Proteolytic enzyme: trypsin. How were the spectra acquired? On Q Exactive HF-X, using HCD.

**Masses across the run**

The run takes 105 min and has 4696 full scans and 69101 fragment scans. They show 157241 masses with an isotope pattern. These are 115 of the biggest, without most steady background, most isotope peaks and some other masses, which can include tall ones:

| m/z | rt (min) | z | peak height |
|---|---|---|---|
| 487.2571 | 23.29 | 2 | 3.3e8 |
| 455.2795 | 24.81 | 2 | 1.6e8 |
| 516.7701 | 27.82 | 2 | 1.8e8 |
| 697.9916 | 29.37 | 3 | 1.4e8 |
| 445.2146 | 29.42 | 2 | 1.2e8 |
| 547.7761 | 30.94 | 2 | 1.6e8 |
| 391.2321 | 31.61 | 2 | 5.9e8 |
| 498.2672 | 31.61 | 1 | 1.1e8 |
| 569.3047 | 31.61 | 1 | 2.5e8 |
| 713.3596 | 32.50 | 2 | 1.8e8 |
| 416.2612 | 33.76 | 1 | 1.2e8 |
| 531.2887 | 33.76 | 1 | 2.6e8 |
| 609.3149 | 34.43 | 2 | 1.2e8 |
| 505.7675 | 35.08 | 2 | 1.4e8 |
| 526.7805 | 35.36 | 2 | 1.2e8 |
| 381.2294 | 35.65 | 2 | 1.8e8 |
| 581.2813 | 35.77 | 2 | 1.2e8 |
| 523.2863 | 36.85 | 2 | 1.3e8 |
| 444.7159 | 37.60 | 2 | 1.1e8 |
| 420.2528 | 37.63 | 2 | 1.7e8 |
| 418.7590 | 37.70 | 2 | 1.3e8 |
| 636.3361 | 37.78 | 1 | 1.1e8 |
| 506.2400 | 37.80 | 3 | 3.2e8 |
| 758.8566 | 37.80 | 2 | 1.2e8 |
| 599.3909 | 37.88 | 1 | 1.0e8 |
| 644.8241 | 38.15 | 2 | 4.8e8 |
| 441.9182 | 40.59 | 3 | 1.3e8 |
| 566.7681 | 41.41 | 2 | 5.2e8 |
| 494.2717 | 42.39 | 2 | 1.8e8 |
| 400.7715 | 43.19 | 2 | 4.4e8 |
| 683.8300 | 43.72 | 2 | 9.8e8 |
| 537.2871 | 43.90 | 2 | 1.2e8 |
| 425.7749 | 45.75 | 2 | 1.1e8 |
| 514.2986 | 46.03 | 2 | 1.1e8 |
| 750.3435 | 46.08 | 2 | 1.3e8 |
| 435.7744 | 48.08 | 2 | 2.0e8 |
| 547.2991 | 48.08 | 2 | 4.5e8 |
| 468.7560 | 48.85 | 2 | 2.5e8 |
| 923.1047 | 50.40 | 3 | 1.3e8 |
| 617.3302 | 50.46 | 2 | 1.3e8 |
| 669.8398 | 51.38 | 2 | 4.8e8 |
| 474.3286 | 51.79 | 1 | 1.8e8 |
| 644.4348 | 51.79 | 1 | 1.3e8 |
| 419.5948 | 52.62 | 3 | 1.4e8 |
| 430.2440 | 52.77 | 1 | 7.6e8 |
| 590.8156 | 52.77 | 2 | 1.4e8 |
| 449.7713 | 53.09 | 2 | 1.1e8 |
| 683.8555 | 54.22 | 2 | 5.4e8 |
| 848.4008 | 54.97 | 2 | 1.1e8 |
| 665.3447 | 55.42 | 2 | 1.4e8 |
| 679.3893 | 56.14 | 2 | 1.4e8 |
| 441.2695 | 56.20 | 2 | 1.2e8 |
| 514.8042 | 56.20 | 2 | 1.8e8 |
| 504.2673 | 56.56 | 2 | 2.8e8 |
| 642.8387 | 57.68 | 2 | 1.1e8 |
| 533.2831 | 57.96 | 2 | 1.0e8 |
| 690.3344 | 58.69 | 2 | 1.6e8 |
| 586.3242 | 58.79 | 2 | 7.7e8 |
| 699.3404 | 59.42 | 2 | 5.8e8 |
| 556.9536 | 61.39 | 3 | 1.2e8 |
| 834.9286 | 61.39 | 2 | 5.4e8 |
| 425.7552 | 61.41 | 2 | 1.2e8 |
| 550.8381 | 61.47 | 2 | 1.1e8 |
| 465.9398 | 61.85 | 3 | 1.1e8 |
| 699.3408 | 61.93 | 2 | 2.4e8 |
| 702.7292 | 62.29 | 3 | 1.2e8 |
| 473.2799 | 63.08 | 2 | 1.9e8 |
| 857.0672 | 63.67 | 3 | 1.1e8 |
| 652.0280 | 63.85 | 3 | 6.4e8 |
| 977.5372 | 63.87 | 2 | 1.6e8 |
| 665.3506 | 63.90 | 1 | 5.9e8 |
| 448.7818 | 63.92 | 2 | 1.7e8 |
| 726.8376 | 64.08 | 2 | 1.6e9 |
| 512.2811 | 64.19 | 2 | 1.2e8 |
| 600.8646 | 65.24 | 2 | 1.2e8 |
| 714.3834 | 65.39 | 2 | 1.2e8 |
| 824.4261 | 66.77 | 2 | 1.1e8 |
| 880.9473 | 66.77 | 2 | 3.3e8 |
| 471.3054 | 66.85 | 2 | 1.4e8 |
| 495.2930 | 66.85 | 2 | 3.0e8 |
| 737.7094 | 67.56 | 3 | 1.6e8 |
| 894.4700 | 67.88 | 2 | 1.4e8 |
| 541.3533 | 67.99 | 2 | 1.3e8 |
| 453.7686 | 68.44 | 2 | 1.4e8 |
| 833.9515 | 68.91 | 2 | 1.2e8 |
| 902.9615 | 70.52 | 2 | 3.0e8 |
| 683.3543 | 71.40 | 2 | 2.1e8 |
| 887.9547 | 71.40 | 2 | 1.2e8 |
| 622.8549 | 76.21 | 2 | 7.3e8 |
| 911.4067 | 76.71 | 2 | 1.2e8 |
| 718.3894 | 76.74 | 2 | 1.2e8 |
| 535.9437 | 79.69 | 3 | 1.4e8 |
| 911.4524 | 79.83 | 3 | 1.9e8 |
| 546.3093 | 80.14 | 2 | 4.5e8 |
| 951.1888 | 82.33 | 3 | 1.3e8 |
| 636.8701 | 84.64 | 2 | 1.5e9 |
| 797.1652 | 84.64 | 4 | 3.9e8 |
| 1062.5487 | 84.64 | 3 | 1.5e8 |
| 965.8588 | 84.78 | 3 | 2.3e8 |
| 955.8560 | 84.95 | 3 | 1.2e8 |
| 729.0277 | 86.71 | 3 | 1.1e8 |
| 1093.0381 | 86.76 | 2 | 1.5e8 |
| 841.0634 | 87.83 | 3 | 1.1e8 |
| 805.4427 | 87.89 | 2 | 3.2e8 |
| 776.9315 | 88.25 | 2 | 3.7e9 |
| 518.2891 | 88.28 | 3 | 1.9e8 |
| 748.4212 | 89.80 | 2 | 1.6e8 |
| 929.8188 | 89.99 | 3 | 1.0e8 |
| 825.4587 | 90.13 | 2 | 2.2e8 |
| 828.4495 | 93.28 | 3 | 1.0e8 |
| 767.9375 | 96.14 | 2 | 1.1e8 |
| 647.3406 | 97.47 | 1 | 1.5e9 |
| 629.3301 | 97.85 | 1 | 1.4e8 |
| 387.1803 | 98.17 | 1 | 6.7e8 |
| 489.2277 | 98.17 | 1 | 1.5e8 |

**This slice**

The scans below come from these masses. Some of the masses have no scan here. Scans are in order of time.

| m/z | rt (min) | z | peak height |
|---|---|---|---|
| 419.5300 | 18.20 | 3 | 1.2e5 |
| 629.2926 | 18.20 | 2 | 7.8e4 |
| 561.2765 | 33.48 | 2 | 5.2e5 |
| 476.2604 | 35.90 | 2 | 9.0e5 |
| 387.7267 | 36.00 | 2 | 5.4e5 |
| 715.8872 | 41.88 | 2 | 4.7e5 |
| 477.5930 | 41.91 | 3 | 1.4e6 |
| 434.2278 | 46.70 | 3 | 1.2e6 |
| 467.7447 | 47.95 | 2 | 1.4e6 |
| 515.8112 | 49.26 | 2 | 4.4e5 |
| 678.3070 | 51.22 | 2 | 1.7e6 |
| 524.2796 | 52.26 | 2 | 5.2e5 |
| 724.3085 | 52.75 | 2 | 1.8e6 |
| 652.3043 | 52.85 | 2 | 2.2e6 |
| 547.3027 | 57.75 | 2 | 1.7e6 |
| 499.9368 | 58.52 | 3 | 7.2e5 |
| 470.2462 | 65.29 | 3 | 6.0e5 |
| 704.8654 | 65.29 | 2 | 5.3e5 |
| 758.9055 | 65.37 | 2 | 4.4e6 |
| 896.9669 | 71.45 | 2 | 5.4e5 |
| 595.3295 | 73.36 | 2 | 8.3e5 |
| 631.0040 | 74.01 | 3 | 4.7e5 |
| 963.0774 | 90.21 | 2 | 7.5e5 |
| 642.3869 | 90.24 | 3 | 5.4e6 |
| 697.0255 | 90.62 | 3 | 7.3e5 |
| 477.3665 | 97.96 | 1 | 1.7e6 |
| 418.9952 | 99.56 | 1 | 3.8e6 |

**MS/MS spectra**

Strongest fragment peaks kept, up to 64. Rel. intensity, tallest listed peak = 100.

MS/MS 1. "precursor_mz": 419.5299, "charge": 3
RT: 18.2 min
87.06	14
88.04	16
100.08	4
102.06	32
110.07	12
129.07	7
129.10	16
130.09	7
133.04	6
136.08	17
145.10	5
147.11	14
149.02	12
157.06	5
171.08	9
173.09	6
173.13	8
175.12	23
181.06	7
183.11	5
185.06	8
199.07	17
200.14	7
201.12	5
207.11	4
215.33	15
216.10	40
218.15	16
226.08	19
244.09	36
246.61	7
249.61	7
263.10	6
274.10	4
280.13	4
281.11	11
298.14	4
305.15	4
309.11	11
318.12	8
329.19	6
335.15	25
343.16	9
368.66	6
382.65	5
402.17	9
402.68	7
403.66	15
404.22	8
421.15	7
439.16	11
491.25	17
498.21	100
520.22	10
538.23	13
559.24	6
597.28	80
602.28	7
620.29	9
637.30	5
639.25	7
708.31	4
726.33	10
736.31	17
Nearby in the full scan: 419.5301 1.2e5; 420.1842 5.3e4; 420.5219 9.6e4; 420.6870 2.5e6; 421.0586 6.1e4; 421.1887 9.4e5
Fragment ions: y1 = 147.11 | y2 = 218.15 | y4 = 404.22 | y5 = 491.25 | y6 = 620.29 | b4 = 439.16 | b5 = 538.23 | b6 = 637.30 | b10(2+) = 520.22 | y1-18 = 129.10 | y1-17 = 130.09 | y2-18 = 200.14 | y2-17 = 201.12 | y6-18 = 602.28 | b4-18 = 421.15 | a1 = 102.06 | internal ESG = 274.10 | imm D = 88.04 | imm H = 110.07
Top candidate: EDHGVVESGEAK, 0.99

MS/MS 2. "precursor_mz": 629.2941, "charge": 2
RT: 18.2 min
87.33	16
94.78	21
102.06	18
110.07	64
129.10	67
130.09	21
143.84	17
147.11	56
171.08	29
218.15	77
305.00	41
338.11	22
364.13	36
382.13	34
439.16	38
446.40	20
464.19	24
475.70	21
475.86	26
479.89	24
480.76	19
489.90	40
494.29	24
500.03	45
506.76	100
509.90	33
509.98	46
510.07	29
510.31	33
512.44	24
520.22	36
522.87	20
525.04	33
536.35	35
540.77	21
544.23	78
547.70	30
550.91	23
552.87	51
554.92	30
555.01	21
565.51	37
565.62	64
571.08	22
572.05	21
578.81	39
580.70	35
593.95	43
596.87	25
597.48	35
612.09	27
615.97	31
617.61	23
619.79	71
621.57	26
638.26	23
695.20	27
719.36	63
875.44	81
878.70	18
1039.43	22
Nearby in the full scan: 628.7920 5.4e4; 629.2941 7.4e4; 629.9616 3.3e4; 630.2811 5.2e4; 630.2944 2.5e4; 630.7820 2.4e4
Fragment ions: y1 = 147.11 | y2 = 218.15 | y7 = 719.36 | y9 = 875.44 | y10(2+) = 506.76 | b3 = 382.13 | b4 = 439.16 | b10 = 1039.43 | b10(2+) = 520.22 | y1-18 = 129.10 | y1-17 = 130.09 | b3-18 = 364.13 | a1 = 102.06 | p-18(2+) = 619.79 | imm H = 110.07
Top candidate: EDHGVVESGEAK at M+1, 0.99

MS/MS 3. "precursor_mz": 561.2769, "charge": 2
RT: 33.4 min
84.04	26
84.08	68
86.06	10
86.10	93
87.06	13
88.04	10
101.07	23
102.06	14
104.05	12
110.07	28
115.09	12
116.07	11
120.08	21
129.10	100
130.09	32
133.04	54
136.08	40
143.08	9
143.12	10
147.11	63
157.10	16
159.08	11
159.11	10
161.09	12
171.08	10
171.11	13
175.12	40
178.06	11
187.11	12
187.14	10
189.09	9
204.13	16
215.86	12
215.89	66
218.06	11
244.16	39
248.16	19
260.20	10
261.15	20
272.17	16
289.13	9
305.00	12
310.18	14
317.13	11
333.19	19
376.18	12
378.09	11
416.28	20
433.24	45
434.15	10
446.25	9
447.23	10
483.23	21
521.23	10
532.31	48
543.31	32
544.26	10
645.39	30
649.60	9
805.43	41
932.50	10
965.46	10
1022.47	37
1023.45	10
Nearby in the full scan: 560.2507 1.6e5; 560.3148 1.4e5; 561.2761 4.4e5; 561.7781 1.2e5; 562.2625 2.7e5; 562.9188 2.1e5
Fragment ions: y1 = 147.11 | y2 = 248.16 | y4 = 433.24 | y5 = 532.31 | y6 = 645.39 | y7 = 805.43 | y8 = 965.46 | y8(2+) = 483.23 | y9 = 1022.47 | b2 = 157.10 | b3 = 317.13 | y1-17 = 130.09 | a2 = 129.10 | a3 = 289.13 | internal GC[Carbamidomethyl]C[Carbamidomethyl] = 378.09 | imm Q-17 = 84.04 | imm K-17 = 84.08 | imm L/I = 86.10 | imm Q = 101.07 | imm C(cam) = 133.04
Top candidate: VGC[Carbamidomethyl]C[Carbamidomethyl]IVGQTK, 0.99

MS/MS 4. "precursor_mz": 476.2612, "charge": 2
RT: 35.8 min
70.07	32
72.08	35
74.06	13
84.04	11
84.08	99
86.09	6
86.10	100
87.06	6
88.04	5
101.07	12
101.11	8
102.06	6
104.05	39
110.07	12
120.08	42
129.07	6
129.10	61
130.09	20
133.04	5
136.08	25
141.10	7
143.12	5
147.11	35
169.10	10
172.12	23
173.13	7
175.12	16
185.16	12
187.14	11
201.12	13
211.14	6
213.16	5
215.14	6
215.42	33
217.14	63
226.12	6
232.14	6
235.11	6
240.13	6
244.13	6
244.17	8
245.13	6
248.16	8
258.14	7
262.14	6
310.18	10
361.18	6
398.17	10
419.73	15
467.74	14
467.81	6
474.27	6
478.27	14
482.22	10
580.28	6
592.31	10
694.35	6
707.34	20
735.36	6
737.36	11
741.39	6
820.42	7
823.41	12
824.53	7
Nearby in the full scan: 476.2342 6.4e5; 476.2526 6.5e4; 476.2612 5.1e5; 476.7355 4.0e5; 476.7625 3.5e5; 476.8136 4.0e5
Fragment ions: y1 = 147.11 | y2 = 262.14 | y4 = 482.22 | y7 = 823.41 | b2 = 244.13 | y1-18 = 129.10 | y1-17 = 130.09 | b2-18 = 226.12 | a1 = 101.11 | p-17(2+) = 467.74 | imm K-17 = 84.08 | imm L/I = 86.10 | imm D = 88.04 | imm Y = 136.08
Top candidate: KDILGYDK, 0.98

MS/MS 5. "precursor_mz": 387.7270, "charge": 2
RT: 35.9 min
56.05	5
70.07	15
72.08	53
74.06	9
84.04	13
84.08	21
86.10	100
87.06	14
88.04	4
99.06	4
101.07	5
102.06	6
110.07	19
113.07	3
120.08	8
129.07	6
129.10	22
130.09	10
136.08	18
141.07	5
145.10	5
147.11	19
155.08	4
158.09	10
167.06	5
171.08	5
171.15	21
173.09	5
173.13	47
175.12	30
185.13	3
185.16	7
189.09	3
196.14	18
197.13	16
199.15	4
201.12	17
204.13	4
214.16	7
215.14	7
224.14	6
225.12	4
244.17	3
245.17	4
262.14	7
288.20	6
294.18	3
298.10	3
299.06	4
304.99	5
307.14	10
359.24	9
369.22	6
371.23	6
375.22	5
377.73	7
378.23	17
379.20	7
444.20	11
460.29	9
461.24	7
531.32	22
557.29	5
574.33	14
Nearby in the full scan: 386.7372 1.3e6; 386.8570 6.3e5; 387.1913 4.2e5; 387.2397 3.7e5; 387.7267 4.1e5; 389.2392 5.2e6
Fragment ions: no ion series assigned
Top candidate: no reliable match

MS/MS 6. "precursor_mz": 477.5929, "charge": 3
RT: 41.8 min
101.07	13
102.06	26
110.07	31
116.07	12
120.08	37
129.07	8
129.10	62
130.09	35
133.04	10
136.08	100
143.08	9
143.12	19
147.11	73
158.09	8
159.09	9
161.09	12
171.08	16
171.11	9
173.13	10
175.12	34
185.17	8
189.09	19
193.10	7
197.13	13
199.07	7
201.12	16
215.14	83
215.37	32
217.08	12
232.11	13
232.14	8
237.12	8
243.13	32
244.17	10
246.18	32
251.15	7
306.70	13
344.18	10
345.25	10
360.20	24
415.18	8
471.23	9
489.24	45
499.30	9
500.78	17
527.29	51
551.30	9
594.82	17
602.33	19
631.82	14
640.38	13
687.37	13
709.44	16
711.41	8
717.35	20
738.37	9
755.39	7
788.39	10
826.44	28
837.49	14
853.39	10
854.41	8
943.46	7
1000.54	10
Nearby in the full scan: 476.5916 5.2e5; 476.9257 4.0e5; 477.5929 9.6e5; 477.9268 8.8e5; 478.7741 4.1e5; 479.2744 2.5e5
Fragment ions: y1 = 175.12 | y2 = 232.14 | y3 = 360.20 | y4 = 489.24 | y5 = 602.33 | y6 = 717.35 | y7 = 788.39 | b4 = 527.29 | b5 = 640.38 | b6 = 711.41 | b7 = 826.44 | y1-17 = 158.09 | y4-18 = 471.23 | a4 = 499.30 | imm Q = 101.07 | imm E = 102.06
Top candidate: IRQEIADIEQGR at M+3, 0.90

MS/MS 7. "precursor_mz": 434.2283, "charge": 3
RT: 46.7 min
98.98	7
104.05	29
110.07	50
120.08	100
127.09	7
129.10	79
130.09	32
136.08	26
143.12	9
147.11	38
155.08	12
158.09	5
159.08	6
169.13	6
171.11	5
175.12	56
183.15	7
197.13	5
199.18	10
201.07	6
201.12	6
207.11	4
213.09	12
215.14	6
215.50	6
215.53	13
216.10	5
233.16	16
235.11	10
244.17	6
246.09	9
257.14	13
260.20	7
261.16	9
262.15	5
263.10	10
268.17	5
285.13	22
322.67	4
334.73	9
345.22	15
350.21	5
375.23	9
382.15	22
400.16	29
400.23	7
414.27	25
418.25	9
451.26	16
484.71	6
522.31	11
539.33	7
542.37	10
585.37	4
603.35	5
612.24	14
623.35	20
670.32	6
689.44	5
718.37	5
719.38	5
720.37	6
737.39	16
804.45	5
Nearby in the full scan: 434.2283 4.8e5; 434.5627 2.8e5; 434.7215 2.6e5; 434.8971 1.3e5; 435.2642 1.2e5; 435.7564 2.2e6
Fragment ions: no ion series assigned
Top candidate: none found

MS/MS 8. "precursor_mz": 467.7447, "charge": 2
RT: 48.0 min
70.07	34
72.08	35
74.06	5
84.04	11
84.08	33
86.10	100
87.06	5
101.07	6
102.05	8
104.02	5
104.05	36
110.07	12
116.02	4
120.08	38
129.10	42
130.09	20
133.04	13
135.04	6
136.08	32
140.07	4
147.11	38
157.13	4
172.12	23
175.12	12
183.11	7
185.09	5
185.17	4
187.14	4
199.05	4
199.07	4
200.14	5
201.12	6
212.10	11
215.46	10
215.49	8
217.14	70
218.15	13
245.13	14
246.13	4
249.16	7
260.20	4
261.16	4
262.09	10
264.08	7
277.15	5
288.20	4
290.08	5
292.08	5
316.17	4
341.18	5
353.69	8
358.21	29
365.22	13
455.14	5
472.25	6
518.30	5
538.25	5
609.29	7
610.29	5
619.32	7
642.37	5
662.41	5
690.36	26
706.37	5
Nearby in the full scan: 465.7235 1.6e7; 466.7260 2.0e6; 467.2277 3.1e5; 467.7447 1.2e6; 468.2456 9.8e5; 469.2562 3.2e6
Fragment ions: y1 = 147.11 | y2 = 261.16 | y3 = 358.21 | y4 = 472.25 | y5 = 619.32 | y6 = 690.36 | b2 = 245.13 | b3 = 316.17 | y1-18 = 129.10 | y1-17 = 130.09 | y3-17 = 341.18 | a2 = 217.14 | internal NP = 212.10 | imm P = 70.07 | imm K-17 = 84.08 | imm L/I = 86.10 | imm N = 87.06 | imm M = 104.05 | imm F = 120.08
Top candidate: MLAFNPNK, 0.99

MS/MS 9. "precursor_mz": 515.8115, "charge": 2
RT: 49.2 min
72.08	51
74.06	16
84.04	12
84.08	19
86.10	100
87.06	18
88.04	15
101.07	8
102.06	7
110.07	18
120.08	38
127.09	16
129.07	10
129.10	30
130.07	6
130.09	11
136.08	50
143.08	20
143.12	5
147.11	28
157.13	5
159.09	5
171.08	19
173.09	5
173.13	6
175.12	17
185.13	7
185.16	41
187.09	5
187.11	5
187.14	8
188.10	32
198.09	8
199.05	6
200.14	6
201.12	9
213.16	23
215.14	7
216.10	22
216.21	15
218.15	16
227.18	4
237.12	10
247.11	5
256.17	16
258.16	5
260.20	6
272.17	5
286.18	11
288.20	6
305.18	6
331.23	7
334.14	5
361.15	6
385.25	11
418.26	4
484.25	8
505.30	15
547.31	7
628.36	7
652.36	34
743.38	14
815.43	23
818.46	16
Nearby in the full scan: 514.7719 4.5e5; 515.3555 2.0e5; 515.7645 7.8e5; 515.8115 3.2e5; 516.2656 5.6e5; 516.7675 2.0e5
Fragment ions: y1 = 147.11 | y3 = 305.18 | y5 = 547.31 | y8 = 818.46 | b2 = 213.16 | b4 = 385.25 | y1-18 = 129.10 | y1-17 = 130.09 | y2-17 = 187.11 | y6-18 = 628.36 | a2 = 185.16 | imm V = 72.08 | imm T = 74.06 | imm E-18 = 84.04 | imm K-17 = 84.08 | imm L/I = 86.10 | imm E = 102.06
Top candidate: VLATVIETGK, 0.98

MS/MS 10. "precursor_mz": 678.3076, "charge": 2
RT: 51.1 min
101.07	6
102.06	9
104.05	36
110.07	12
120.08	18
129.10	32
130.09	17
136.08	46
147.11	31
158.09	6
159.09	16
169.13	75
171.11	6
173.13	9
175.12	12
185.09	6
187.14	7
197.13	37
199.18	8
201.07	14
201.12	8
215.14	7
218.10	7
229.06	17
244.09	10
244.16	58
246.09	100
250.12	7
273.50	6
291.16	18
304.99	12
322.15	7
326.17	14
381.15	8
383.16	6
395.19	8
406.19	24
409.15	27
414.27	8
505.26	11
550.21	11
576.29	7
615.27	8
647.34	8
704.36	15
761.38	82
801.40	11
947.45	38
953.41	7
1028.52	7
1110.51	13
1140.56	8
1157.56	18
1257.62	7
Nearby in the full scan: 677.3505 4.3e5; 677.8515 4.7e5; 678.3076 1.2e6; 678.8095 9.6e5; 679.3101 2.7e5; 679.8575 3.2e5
Fragment ions: y1 = 147.11 | y3 = 291.16 | y4 = 406.19 | y5 = 505.26 | y6 = 576.29 | y7 = 647.34 | y8 = 704.36 | y9 = 761.38 | y10 = 947.45 | y11 = 1110.51 | b2 = 246.09 | b3 = 409.15 | y1-18 = 129.10 | y1-17 = 130.09 | b2-17 = 229.06 | a2 = 218.10 | a3 = 381.15 | internal AV = 171.11 | imm M = 104.05 | imm Y = 136.08 | imm W = 159.09
Top candidate: MNYWGGAAVDSGK, 0.99

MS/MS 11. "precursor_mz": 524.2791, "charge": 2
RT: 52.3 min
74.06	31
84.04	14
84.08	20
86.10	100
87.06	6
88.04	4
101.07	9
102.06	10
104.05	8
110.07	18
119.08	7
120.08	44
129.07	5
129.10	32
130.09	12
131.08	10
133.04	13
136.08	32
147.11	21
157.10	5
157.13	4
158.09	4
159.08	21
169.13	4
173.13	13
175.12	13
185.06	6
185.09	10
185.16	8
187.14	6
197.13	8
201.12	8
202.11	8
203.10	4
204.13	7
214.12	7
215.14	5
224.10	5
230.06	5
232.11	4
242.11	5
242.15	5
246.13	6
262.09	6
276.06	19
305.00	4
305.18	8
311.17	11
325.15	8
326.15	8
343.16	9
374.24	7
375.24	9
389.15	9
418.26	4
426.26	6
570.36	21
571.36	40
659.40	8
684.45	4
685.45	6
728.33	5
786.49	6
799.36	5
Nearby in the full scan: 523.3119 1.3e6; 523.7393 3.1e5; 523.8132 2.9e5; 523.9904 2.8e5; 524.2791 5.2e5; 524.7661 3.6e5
Fragment ions: y1 = 147.11 | y2 = 204.13 | y3 = 305.18 | y4 = 418.26 | b2 = 276.06 | b3 = 389.15 | y1-18 = 129.10 | y1-17 = 130.09 | y4-17(2+) = 201.12 | a1 = 133.04 | imm T = 74.06 | imm Q-17 = 84.04 | imm K-17 = 84.08 | imm L/I = 86.10 | imm D = 88.04 | imm Q = 101.07
Top candidate: C[Carbamidomethyl]DIIQITGK, 0.99

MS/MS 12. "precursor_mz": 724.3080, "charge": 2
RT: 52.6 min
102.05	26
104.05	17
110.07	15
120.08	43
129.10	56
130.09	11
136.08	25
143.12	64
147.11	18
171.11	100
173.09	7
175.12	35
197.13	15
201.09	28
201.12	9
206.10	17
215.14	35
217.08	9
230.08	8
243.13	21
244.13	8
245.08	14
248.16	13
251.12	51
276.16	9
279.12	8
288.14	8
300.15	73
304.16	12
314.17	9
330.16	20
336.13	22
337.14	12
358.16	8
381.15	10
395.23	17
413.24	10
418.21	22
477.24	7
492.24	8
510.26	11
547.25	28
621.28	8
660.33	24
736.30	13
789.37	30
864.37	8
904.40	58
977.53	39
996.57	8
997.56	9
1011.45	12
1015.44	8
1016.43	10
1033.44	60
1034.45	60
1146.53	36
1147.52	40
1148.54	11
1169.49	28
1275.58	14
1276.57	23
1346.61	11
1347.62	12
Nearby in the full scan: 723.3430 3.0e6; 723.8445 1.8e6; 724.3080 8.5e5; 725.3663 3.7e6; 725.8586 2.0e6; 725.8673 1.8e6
Fragment ions: y1 = 147.11 | y2 = 276.16 | y4 = 492.24 | y5 = 621.28 | y6 = 736.30 | y7 = 864.37 | y8 = 1011.45 | y10 = 1169.49 | b2 = 279.12 | y1-18 = 129.10 | y1-17 = 130.09 | a2 = 251.12 | imm E = 102.05 | imm M = 104.05 | imm F = 120.08
Top candidate: MFGTFQDETDEK, 0.99

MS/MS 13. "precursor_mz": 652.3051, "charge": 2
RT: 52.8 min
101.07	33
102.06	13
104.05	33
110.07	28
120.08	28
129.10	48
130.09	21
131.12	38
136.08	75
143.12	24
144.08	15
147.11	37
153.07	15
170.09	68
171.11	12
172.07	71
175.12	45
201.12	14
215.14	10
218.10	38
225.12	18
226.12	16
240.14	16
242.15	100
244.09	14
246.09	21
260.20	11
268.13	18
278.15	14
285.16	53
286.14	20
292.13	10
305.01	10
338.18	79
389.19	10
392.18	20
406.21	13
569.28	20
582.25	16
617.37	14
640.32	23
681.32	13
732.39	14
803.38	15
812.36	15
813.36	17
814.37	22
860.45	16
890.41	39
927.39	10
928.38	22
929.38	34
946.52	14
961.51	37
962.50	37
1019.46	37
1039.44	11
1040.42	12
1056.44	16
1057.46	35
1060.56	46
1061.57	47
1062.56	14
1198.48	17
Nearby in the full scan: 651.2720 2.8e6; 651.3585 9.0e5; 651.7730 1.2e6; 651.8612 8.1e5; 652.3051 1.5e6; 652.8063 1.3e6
Fragment ions: y1 = 147.11 | y2 = 278.15 | y3 = 406.21 | y4 = 569.28 | y5 = 640.32 | y6 = 803.38 | y7 = 890.41 | y8 = 1019.46 | b2 = 172.07 | b3 = 285.16 | y1-18 = 129.10 | y1-17 = 130.09 | y3-17 = 389.19 | b3-17 = 268.13 | a2 = 144.08 | imm Q = 101.07 | imm E = 102.06 | imm M = 104.05 | imm Y = 136.08
Top candidate: NGLESYAYQMK, 0.99
Probably co-isolated: NMQDMVEDYR/2 at m/z 650.77, with y1 = 175.12 | b2 = 246.09 | y2 = 338.18 | y4 = 582.25 | y5 = 681.32 | y6 = 812.36 | y7 = 927.39

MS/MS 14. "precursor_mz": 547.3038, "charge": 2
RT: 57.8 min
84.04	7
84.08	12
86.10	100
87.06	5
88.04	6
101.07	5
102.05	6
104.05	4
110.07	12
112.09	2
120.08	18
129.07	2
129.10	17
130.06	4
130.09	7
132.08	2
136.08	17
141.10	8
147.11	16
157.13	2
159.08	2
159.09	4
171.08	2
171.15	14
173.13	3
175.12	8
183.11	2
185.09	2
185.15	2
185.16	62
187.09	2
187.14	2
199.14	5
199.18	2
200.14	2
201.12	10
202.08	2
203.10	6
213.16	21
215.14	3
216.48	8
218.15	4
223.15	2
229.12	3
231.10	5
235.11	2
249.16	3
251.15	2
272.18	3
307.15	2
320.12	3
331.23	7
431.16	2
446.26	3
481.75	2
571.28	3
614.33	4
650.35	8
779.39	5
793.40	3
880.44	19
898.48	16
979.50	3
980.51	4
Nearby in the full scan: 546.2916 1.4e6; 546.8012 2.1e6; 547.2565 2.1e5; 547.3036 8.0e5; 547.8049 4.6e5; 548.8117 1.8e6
Fragment ions: y1 = 147.11 | y2 = 218.15 | y3 = 331.23 | y4 = 446.26 | y6 = 650.35 | y7 = 779.39 | y8 = 880.44 | b2 = 213.16 | y1-18 = 129.10 | y1-17 = 130.09 | y2-18 = 200.14 | y2-17 = 201.12 | a2 = 185.16 | internal TE-28 = 203.10 | internal DL = 229.12 | internal TE = 231.10 | internal GFD = 320.12 | imm E-18 = 84.04 | imm K-17 = 84.08 | imm L/I = 86.10 | imm D = 88.04 | imm E = 102.05 | imm F = 120.08
Top candidate: IVTEGFDLAK at M+1, 0.99

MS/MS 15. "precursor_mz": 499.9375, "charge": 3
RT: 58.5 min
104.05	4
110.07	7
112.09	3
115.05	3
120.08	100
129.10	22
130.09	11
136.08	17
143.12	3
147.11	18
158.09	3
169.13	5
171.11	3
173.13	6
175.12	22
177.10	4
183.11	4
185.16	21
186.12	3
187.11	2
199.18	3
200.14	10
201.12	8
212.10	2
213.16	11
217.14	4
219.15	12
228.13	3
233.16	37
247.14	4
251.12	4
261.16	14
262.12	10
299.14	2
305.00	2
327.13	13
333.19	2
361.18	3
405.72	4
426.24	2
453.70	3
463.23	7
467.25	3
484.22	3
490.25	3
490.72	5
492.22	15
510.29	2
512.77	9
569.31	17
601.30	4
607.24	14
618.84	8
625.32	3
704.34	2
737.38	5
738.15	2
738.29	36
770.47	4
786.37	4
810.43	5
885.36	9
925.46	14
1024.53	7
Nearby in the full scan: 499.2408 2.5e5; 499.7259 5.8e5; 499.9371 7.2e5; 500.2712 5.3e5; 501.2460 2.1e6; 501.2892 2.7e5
Fragment ions: no ion series assigned
Top candidate: unassigned

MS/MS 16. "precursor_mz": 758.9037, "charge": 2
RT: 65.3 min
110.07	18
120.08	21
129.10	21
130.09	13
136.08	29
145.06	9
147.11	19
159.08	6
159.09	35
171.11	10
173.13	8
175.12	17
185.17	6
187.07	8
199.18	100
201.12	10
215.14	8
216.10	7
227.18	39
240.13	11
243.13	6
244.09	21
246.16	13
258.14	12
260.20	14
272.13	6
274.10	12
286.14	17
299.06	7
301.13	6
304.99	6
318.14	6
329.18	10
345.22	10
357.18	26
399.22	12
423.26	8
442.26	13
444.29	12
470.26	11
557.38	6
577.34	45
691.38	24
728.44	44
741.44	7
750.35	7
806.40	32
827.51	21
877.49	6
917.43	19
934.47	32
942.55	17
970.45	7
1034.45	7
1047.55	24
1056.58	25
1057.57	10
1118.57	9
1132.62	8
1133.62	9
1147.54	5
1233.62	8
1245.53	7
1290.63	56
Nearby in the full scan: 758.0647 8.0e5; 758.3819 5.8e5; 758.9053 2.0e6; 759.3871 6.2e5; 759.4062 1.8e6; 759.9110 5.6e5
Fragment ions: y1 = 147.11 | y2 = 260.20 | y3 = 423.26 | y5 = 577.34 | y6 = 691.38 | y7 = 806.40 | y8 = 934.47 | y9 = 1047.55 | y10 = 1118.57 | y11 = 1233.62 | y12 = 1290.63 | b2 = 227.18 | b4 = 399.22 | b5 = 470.26 | y1-18 = 129.10 | y1-17 = 130.09 | y8-17 = 917.43 | a2 = 199.18 | a5 = 442.26 | internal DA-28 = 159.08 | internal LG = 171.11 | internal DA = 187.07 | internal QD-28 = 216.10 | internal QD = 244.09 | internal LGD = 286.14 | internal PGY = 318.14 | internal LQD = 357.18 | imm Y = 136.08
Top candidate: LLGDALQDNPGYLK, 0.99

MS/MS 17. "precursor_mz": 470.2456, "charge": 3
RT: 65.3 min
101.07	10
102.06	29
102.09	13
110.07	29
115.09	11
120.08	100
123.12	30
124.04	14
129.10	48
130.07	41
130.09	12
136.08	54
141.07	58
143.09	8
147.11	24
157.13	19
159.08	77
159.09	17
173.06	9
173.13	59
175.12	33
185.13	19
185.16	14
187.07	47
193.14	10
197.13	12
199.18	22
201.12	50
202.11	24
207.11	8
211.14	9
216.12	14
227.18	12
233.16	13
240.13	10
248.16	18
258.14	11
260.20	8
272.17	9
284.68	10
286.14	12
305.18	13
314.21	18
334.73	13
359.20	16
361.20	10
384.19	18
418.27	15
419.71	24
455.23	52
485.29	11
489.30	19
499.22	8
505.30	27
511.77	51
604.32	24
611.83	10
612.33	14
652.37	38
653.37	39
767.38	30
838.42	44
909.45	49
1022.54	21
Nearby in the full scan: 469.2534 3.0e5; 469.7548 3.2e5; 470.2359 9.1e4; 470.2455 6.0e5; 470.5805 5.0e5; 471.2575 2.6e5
Fragment ions: y1 = 175.12 | y2 = 361.20 | y3 = 489.30 | y4 = 604.32 | y5 = 767.38 | y5(2+) = 384.19 | y6 = 838.42 | y6(2+) = 419.71 | y7 = 909.45 | y7(2+) = 455.23 | y8 = 1022.54 | y8(2+) = 511.77 | y10(2+) = 611.83 | b2 = 187.07 | a2 = 159.08 | internal SLL = 314.21 | imm E = 102.06 | imm Y = 136.08 | imm W = 159.09 | y10(2+) 13C = 612.33
Top candidate: GESLLAAYDKWR, 0.99

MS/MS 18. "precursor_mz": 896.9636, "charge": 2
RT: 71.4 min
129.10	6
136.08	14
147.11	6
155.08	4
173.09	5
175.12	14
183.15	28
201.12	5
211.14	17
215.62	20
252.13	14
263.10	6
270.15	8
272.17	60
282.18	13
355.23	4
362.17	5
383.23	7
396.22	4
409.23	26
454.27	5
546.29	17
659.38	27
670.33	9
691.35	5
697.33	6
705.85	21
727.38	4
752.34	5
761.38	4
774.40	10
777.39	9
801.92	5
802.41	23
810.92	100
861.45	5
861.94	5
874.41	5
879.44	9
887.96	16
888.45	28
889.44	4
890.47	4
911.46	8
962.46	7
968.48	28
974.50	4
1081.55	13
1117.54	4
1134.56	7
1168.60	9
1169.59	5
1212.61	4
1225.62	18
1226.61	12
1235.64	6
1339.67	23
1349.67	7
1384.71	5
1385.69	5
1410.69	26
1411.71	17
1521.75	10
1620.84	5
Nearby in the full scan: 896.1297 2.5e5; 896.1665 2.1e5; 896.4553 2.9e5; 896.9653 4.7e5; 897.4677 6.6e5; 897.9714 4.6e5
Fragment ions: y1 = 175.12 | y2 = 272.17 | y3 = 409.23 | y4 = 546.29 | y5 = 659.38 | y6 = 774.40 | y7 = 911.46 | y8 = 968.48 | y9 = 1081.55 | y10 = 1168.60 | y11 = 1225.62 | y12 = 1339.67 | y12(2+) = 670.33 | y13 = 1410.69 | y13(2+) = 705.85 | y15 = 1620.84 | y15(2+) = 810.92 | y16(2+) = 861.45 | b2 = 173.09 | b3 = 270.15 | b4 = 383.23 | b5 = 454.27 | b12 = 1134.56 | b14 = 1384.71 | b15 = 1521.75 | b15(2+) = 761.38 | y13-17(2+) = 697.33 | y15-18(2+) = 801.92 | y15-17(2+) = 802.41 | b2-18 = 155.08 | b3-18 = 252.13 | b12-17 = 1117.54 | a4 = 355.23 | p-18(2+) = 887.96 | p-17(2+) = 888.45 | internal PI-28 = 183.15 | internal SL = 201.12 | internal PI = 211.14 | internal PIA = 282.18 | internal PIAN = 396.22
Top candidate: ATPIANGSLGHDIHHPR, 0.99

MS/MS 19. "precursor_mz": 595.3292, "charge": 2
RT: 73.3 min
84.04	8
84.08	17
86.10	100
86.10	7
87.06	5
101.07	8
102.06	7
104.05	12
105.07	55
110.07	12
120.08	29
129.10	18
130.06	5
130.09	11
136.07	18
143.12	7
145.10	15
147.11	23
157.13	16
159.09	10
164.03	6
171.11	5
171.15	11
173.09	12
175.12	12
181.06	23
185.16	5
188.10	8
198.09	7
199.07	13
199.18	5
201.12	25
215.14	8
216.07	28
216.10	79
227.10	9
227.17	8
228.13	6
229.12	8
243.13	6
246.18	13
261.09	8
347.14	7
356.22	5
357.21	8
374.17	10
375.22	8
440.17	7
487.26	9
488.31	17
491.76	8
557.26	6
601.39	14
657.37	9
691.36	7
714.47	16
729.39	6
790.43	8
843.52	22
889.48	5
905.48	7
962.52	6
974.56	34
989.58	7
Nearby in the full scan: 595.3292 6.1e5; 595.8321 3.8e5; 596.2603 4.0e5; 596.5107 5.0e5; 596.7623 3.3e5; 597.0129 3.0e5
Fragment ions: y1 = 147.11 | y2 = 246.18 | y3 = 375.22 | y4 = 488.31 | y5 = 601.39 | y6 = 714.47 | y7 = 843.52 | y8 = 974.56 | b2 = 216.10 | b3 = 347.14 | y1-18 = 129.10 | y1-17 = 130.09 | y3-18 = 357.21 | b2-18 = 198.09 | b2-17 = 199.07 | a2 = 188.10 | internal LL-28 = 199.18 | internal EV-28 = 201.12 | internal EL-28 = 215.14 | internal LL = 227.17 | internal EV = 229.12 | internal EL = 243.13 | internal ME = 261.09 | internal ELL = 356.22 | internal MEL = 374.17 | internal MELL = 487.26 | imm E-18 = 84.04 | imm K-17 = 84.08 | imm L/I = 86.10 | imm Q = 101.07 | imm E = 102.06 | imm M = 104.05
Top candidate: SQMELLLEVK, 0.99

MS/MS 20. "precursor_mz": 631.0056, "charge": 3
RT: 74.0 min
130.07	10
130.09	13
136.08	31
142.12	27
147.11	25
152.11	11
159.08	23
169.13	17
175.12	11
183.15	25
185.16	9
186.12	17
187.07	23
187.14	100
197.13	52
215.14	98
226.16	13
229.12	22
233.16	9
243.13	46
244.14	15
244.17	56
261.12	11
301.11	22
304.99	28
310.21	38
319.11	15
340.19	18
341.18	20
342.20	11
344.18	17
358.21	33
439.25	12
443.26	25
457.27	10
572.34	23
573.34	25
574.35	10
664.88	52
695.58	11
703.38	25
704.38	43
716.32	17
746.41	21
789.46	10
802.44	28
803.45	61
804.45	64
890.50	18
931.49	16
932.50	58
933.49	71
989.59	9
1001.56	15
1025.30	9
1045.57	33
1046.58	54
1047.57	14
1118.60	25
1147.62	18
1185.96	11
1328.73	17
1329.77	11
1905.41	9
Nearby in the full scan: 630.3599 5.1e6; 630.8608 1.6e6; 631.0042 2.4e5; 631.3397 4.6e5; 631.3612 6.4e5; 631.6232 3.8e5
Fragment ions: no ion series assigned
Top candidate: no reliable match

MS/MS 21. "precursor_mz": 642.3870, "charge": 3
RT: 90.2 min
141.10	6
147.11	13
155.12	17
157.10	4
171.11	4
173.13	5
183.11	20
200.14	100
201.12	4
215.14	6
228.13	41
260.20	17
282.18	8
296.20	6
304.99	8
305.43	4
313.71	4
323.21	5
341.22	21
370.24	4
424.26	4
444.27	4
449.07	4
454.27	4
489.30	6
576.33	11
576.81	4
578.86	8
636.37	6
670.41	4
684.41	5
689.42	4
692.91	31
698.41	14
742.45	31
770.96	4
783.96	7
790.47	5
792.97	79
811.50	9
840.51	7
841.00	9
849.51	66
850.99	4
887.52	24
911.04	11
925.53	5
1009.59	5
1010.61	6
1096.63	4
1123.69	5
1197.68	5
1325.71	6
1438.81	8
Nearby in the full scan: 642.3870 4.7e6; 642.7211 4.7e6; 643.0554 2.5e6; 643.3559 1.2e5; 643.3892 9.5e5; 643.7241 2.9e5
Fragment ions: y1 = 147.11 | y2 = 260.20 | y4 = 489.30 | y5 = 576.33 | y6 = 689.42 | y7 = 790.47 | y8 = 887.52 | y8(2+) = 444.27 | y10(2+) = 578.86 | y11(2+) = 636.37 | y12(2+) = 692.91 | y13(2+) = 742.45 | y14(2+) = 792.97 | y15(2+) = 849.51 | b2 = 228.13 | b3 = 341.22 | y14-18(2+) = 783.96 | y15-18(2+) = 840.51 | y15-17(2+) = 841.00 | b3-18 = 323.21 | b4-18 = 424.26 | a2 = 200.14 | internal TV-28 = 173.13 | internal TV-18 = 183.11 | internal TV = 201.12 | internal LT = 215.14
Top candidate: NLLTVIDRIPTISTQLK, 0.99

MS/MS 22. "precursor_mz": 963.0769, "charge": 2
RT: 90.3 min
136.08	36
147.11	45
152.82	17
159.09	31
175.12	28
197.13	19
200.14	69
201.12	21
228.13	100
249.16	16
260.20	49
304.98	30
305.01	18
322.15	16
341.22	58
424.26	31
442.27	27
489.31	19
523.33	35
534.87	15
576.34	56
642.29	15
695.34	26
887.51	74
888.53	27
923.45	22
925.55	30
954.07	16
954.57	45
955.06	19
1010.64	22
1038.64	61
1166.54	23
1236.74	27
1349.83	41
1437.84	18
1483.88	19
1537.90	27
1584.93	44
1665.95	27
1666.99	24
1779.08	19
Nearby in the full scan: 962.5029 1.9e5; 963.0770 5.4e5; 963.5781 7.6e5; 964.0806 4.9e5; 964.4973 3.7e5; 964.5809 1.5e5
Same neutral mass as scan 21, in a different charge state and at about the same time. The peaks in common include that scan's b2, b3, y1, y2, y4, y5 and y8.
Fragment ions: y1 = 147.11 | y2 = 260.20 | y4 = 489.31 | y5 = 576.34 | y8 = 887.51 | y13 = 1483.88 | y14 = 1584.93 | b2 = 228.13 | b3 = 341.22 | b4 = 442.27 | b8 = 925.55 | b9 = 1038.64 | b11 = 1236.74 | b12 = 1349.83 | b14 = 1537.90 | b15 = 1665.95 | b4-18 = 424.26 | b5-18 = 523.33 | a2 = 200.14 | a9 = 1010.64 | p-18(2+) = 954.07 | p-17(2+) = 954.57 | internal TV = 201.12
Top candidate: NLLTVIDRIPTISTQLK, 0.98

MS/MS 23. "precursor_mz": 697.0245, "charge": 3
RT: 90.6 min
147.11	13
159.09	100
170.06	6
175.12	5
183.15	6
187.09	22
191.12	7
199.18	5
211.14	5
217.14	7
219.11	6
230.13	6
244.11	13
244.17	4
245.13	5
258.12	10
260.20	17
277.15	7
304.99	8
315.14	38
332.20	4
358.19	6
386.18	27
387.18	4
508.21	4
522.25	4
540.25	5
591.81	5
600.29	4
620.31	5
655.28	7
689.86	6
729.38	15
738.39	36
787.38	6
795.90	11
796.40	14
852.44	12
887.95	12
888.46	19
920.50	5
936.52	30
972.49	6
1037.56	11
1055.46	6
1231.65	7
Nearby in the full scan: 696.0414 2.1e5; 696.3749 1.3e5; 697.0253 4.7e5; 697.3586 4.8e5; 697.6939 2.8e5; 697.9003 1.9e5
Fragment ions: y1 = 147.11 | y2 = 260.20 | y8 = 936.52 | y9 = 1037.56 | y11 = 1231.65 | y12(2+) = 689.86 | y13(2+) = 738.39 | y14(2+) = 795.90 | y15(2+) = 852.44 | b3 = 315.14 | b4 = 386.18 | y13-18(2+) = 729.38 | y14-17(2+) = 787.38 | y17-17(2+) = 972.49 | a4 = 358.19 | internal PF-28 = 217.14 | internal WA-28 = 230.13 | internal GW = 244.11 | internal PF = 245.13 | internal WA = 258.12 | internal YI = 277.15 | imm W = 159.09 | y14(2+) 13C = 796.40
Top candidate: AGWAIDPFGHTPTMAYILK, 0.99

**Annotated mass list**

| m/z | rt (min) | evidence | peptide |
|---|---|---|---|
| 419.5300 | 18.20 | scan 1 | EDHGVVESGEAK |
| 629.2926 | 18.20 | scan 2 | EDHGVVESGEAK at M+1 |
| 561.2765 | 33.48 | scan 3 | VGC[Carbamidomethyl]C[Carbamidomethyl]IVGQTK |
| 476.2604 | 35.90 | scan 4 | KDILGYDK |
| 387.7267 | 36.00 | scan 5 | no label |
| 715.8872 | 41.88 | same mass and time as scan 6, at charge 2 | IRQEIADIEQGR at M+3 |
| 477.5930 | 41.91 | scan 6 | IRQEIADIEQGR at M+3 |
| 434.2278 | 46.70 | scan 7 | no label |
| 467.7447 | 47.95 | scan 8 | MLAFNPNK |
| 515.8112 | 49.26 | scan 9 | VLATVIETGK |
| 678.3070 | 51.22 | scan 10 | MNYWGGAAVDSGK |
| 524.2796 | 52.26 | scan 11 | C[Carbamidomethyl]DIIQITGK |
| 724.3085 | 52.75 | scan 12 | MFGTFQDETDEK |
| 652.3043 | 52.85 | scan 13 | NGLESYAYQMK |
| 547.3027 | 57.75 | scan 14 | IVTEGFDLAK at M+1 |
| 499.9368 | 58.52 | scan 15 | no label |
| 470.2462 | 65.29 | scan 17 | GESLLAAYDKWR |
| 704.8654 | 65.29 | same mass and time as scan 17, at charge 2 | GESLLAAYDKWR |
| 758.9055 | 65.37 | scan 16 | LLGDALQDNPGYLK |
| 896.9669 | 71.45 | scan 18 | ATPIANGSLGHDIHHPR |
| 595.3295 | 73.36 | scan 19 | SQMELLLEVK |
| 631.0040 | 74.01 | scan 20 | no label |
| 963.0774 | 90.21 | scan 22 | NLLTVIDRIPTISTQLK |
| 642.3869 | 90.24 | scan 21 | NLLTVIDRIPTISTQLK |
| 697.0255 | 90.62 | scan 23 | AGWAIDPFGHTPTMAYILK |
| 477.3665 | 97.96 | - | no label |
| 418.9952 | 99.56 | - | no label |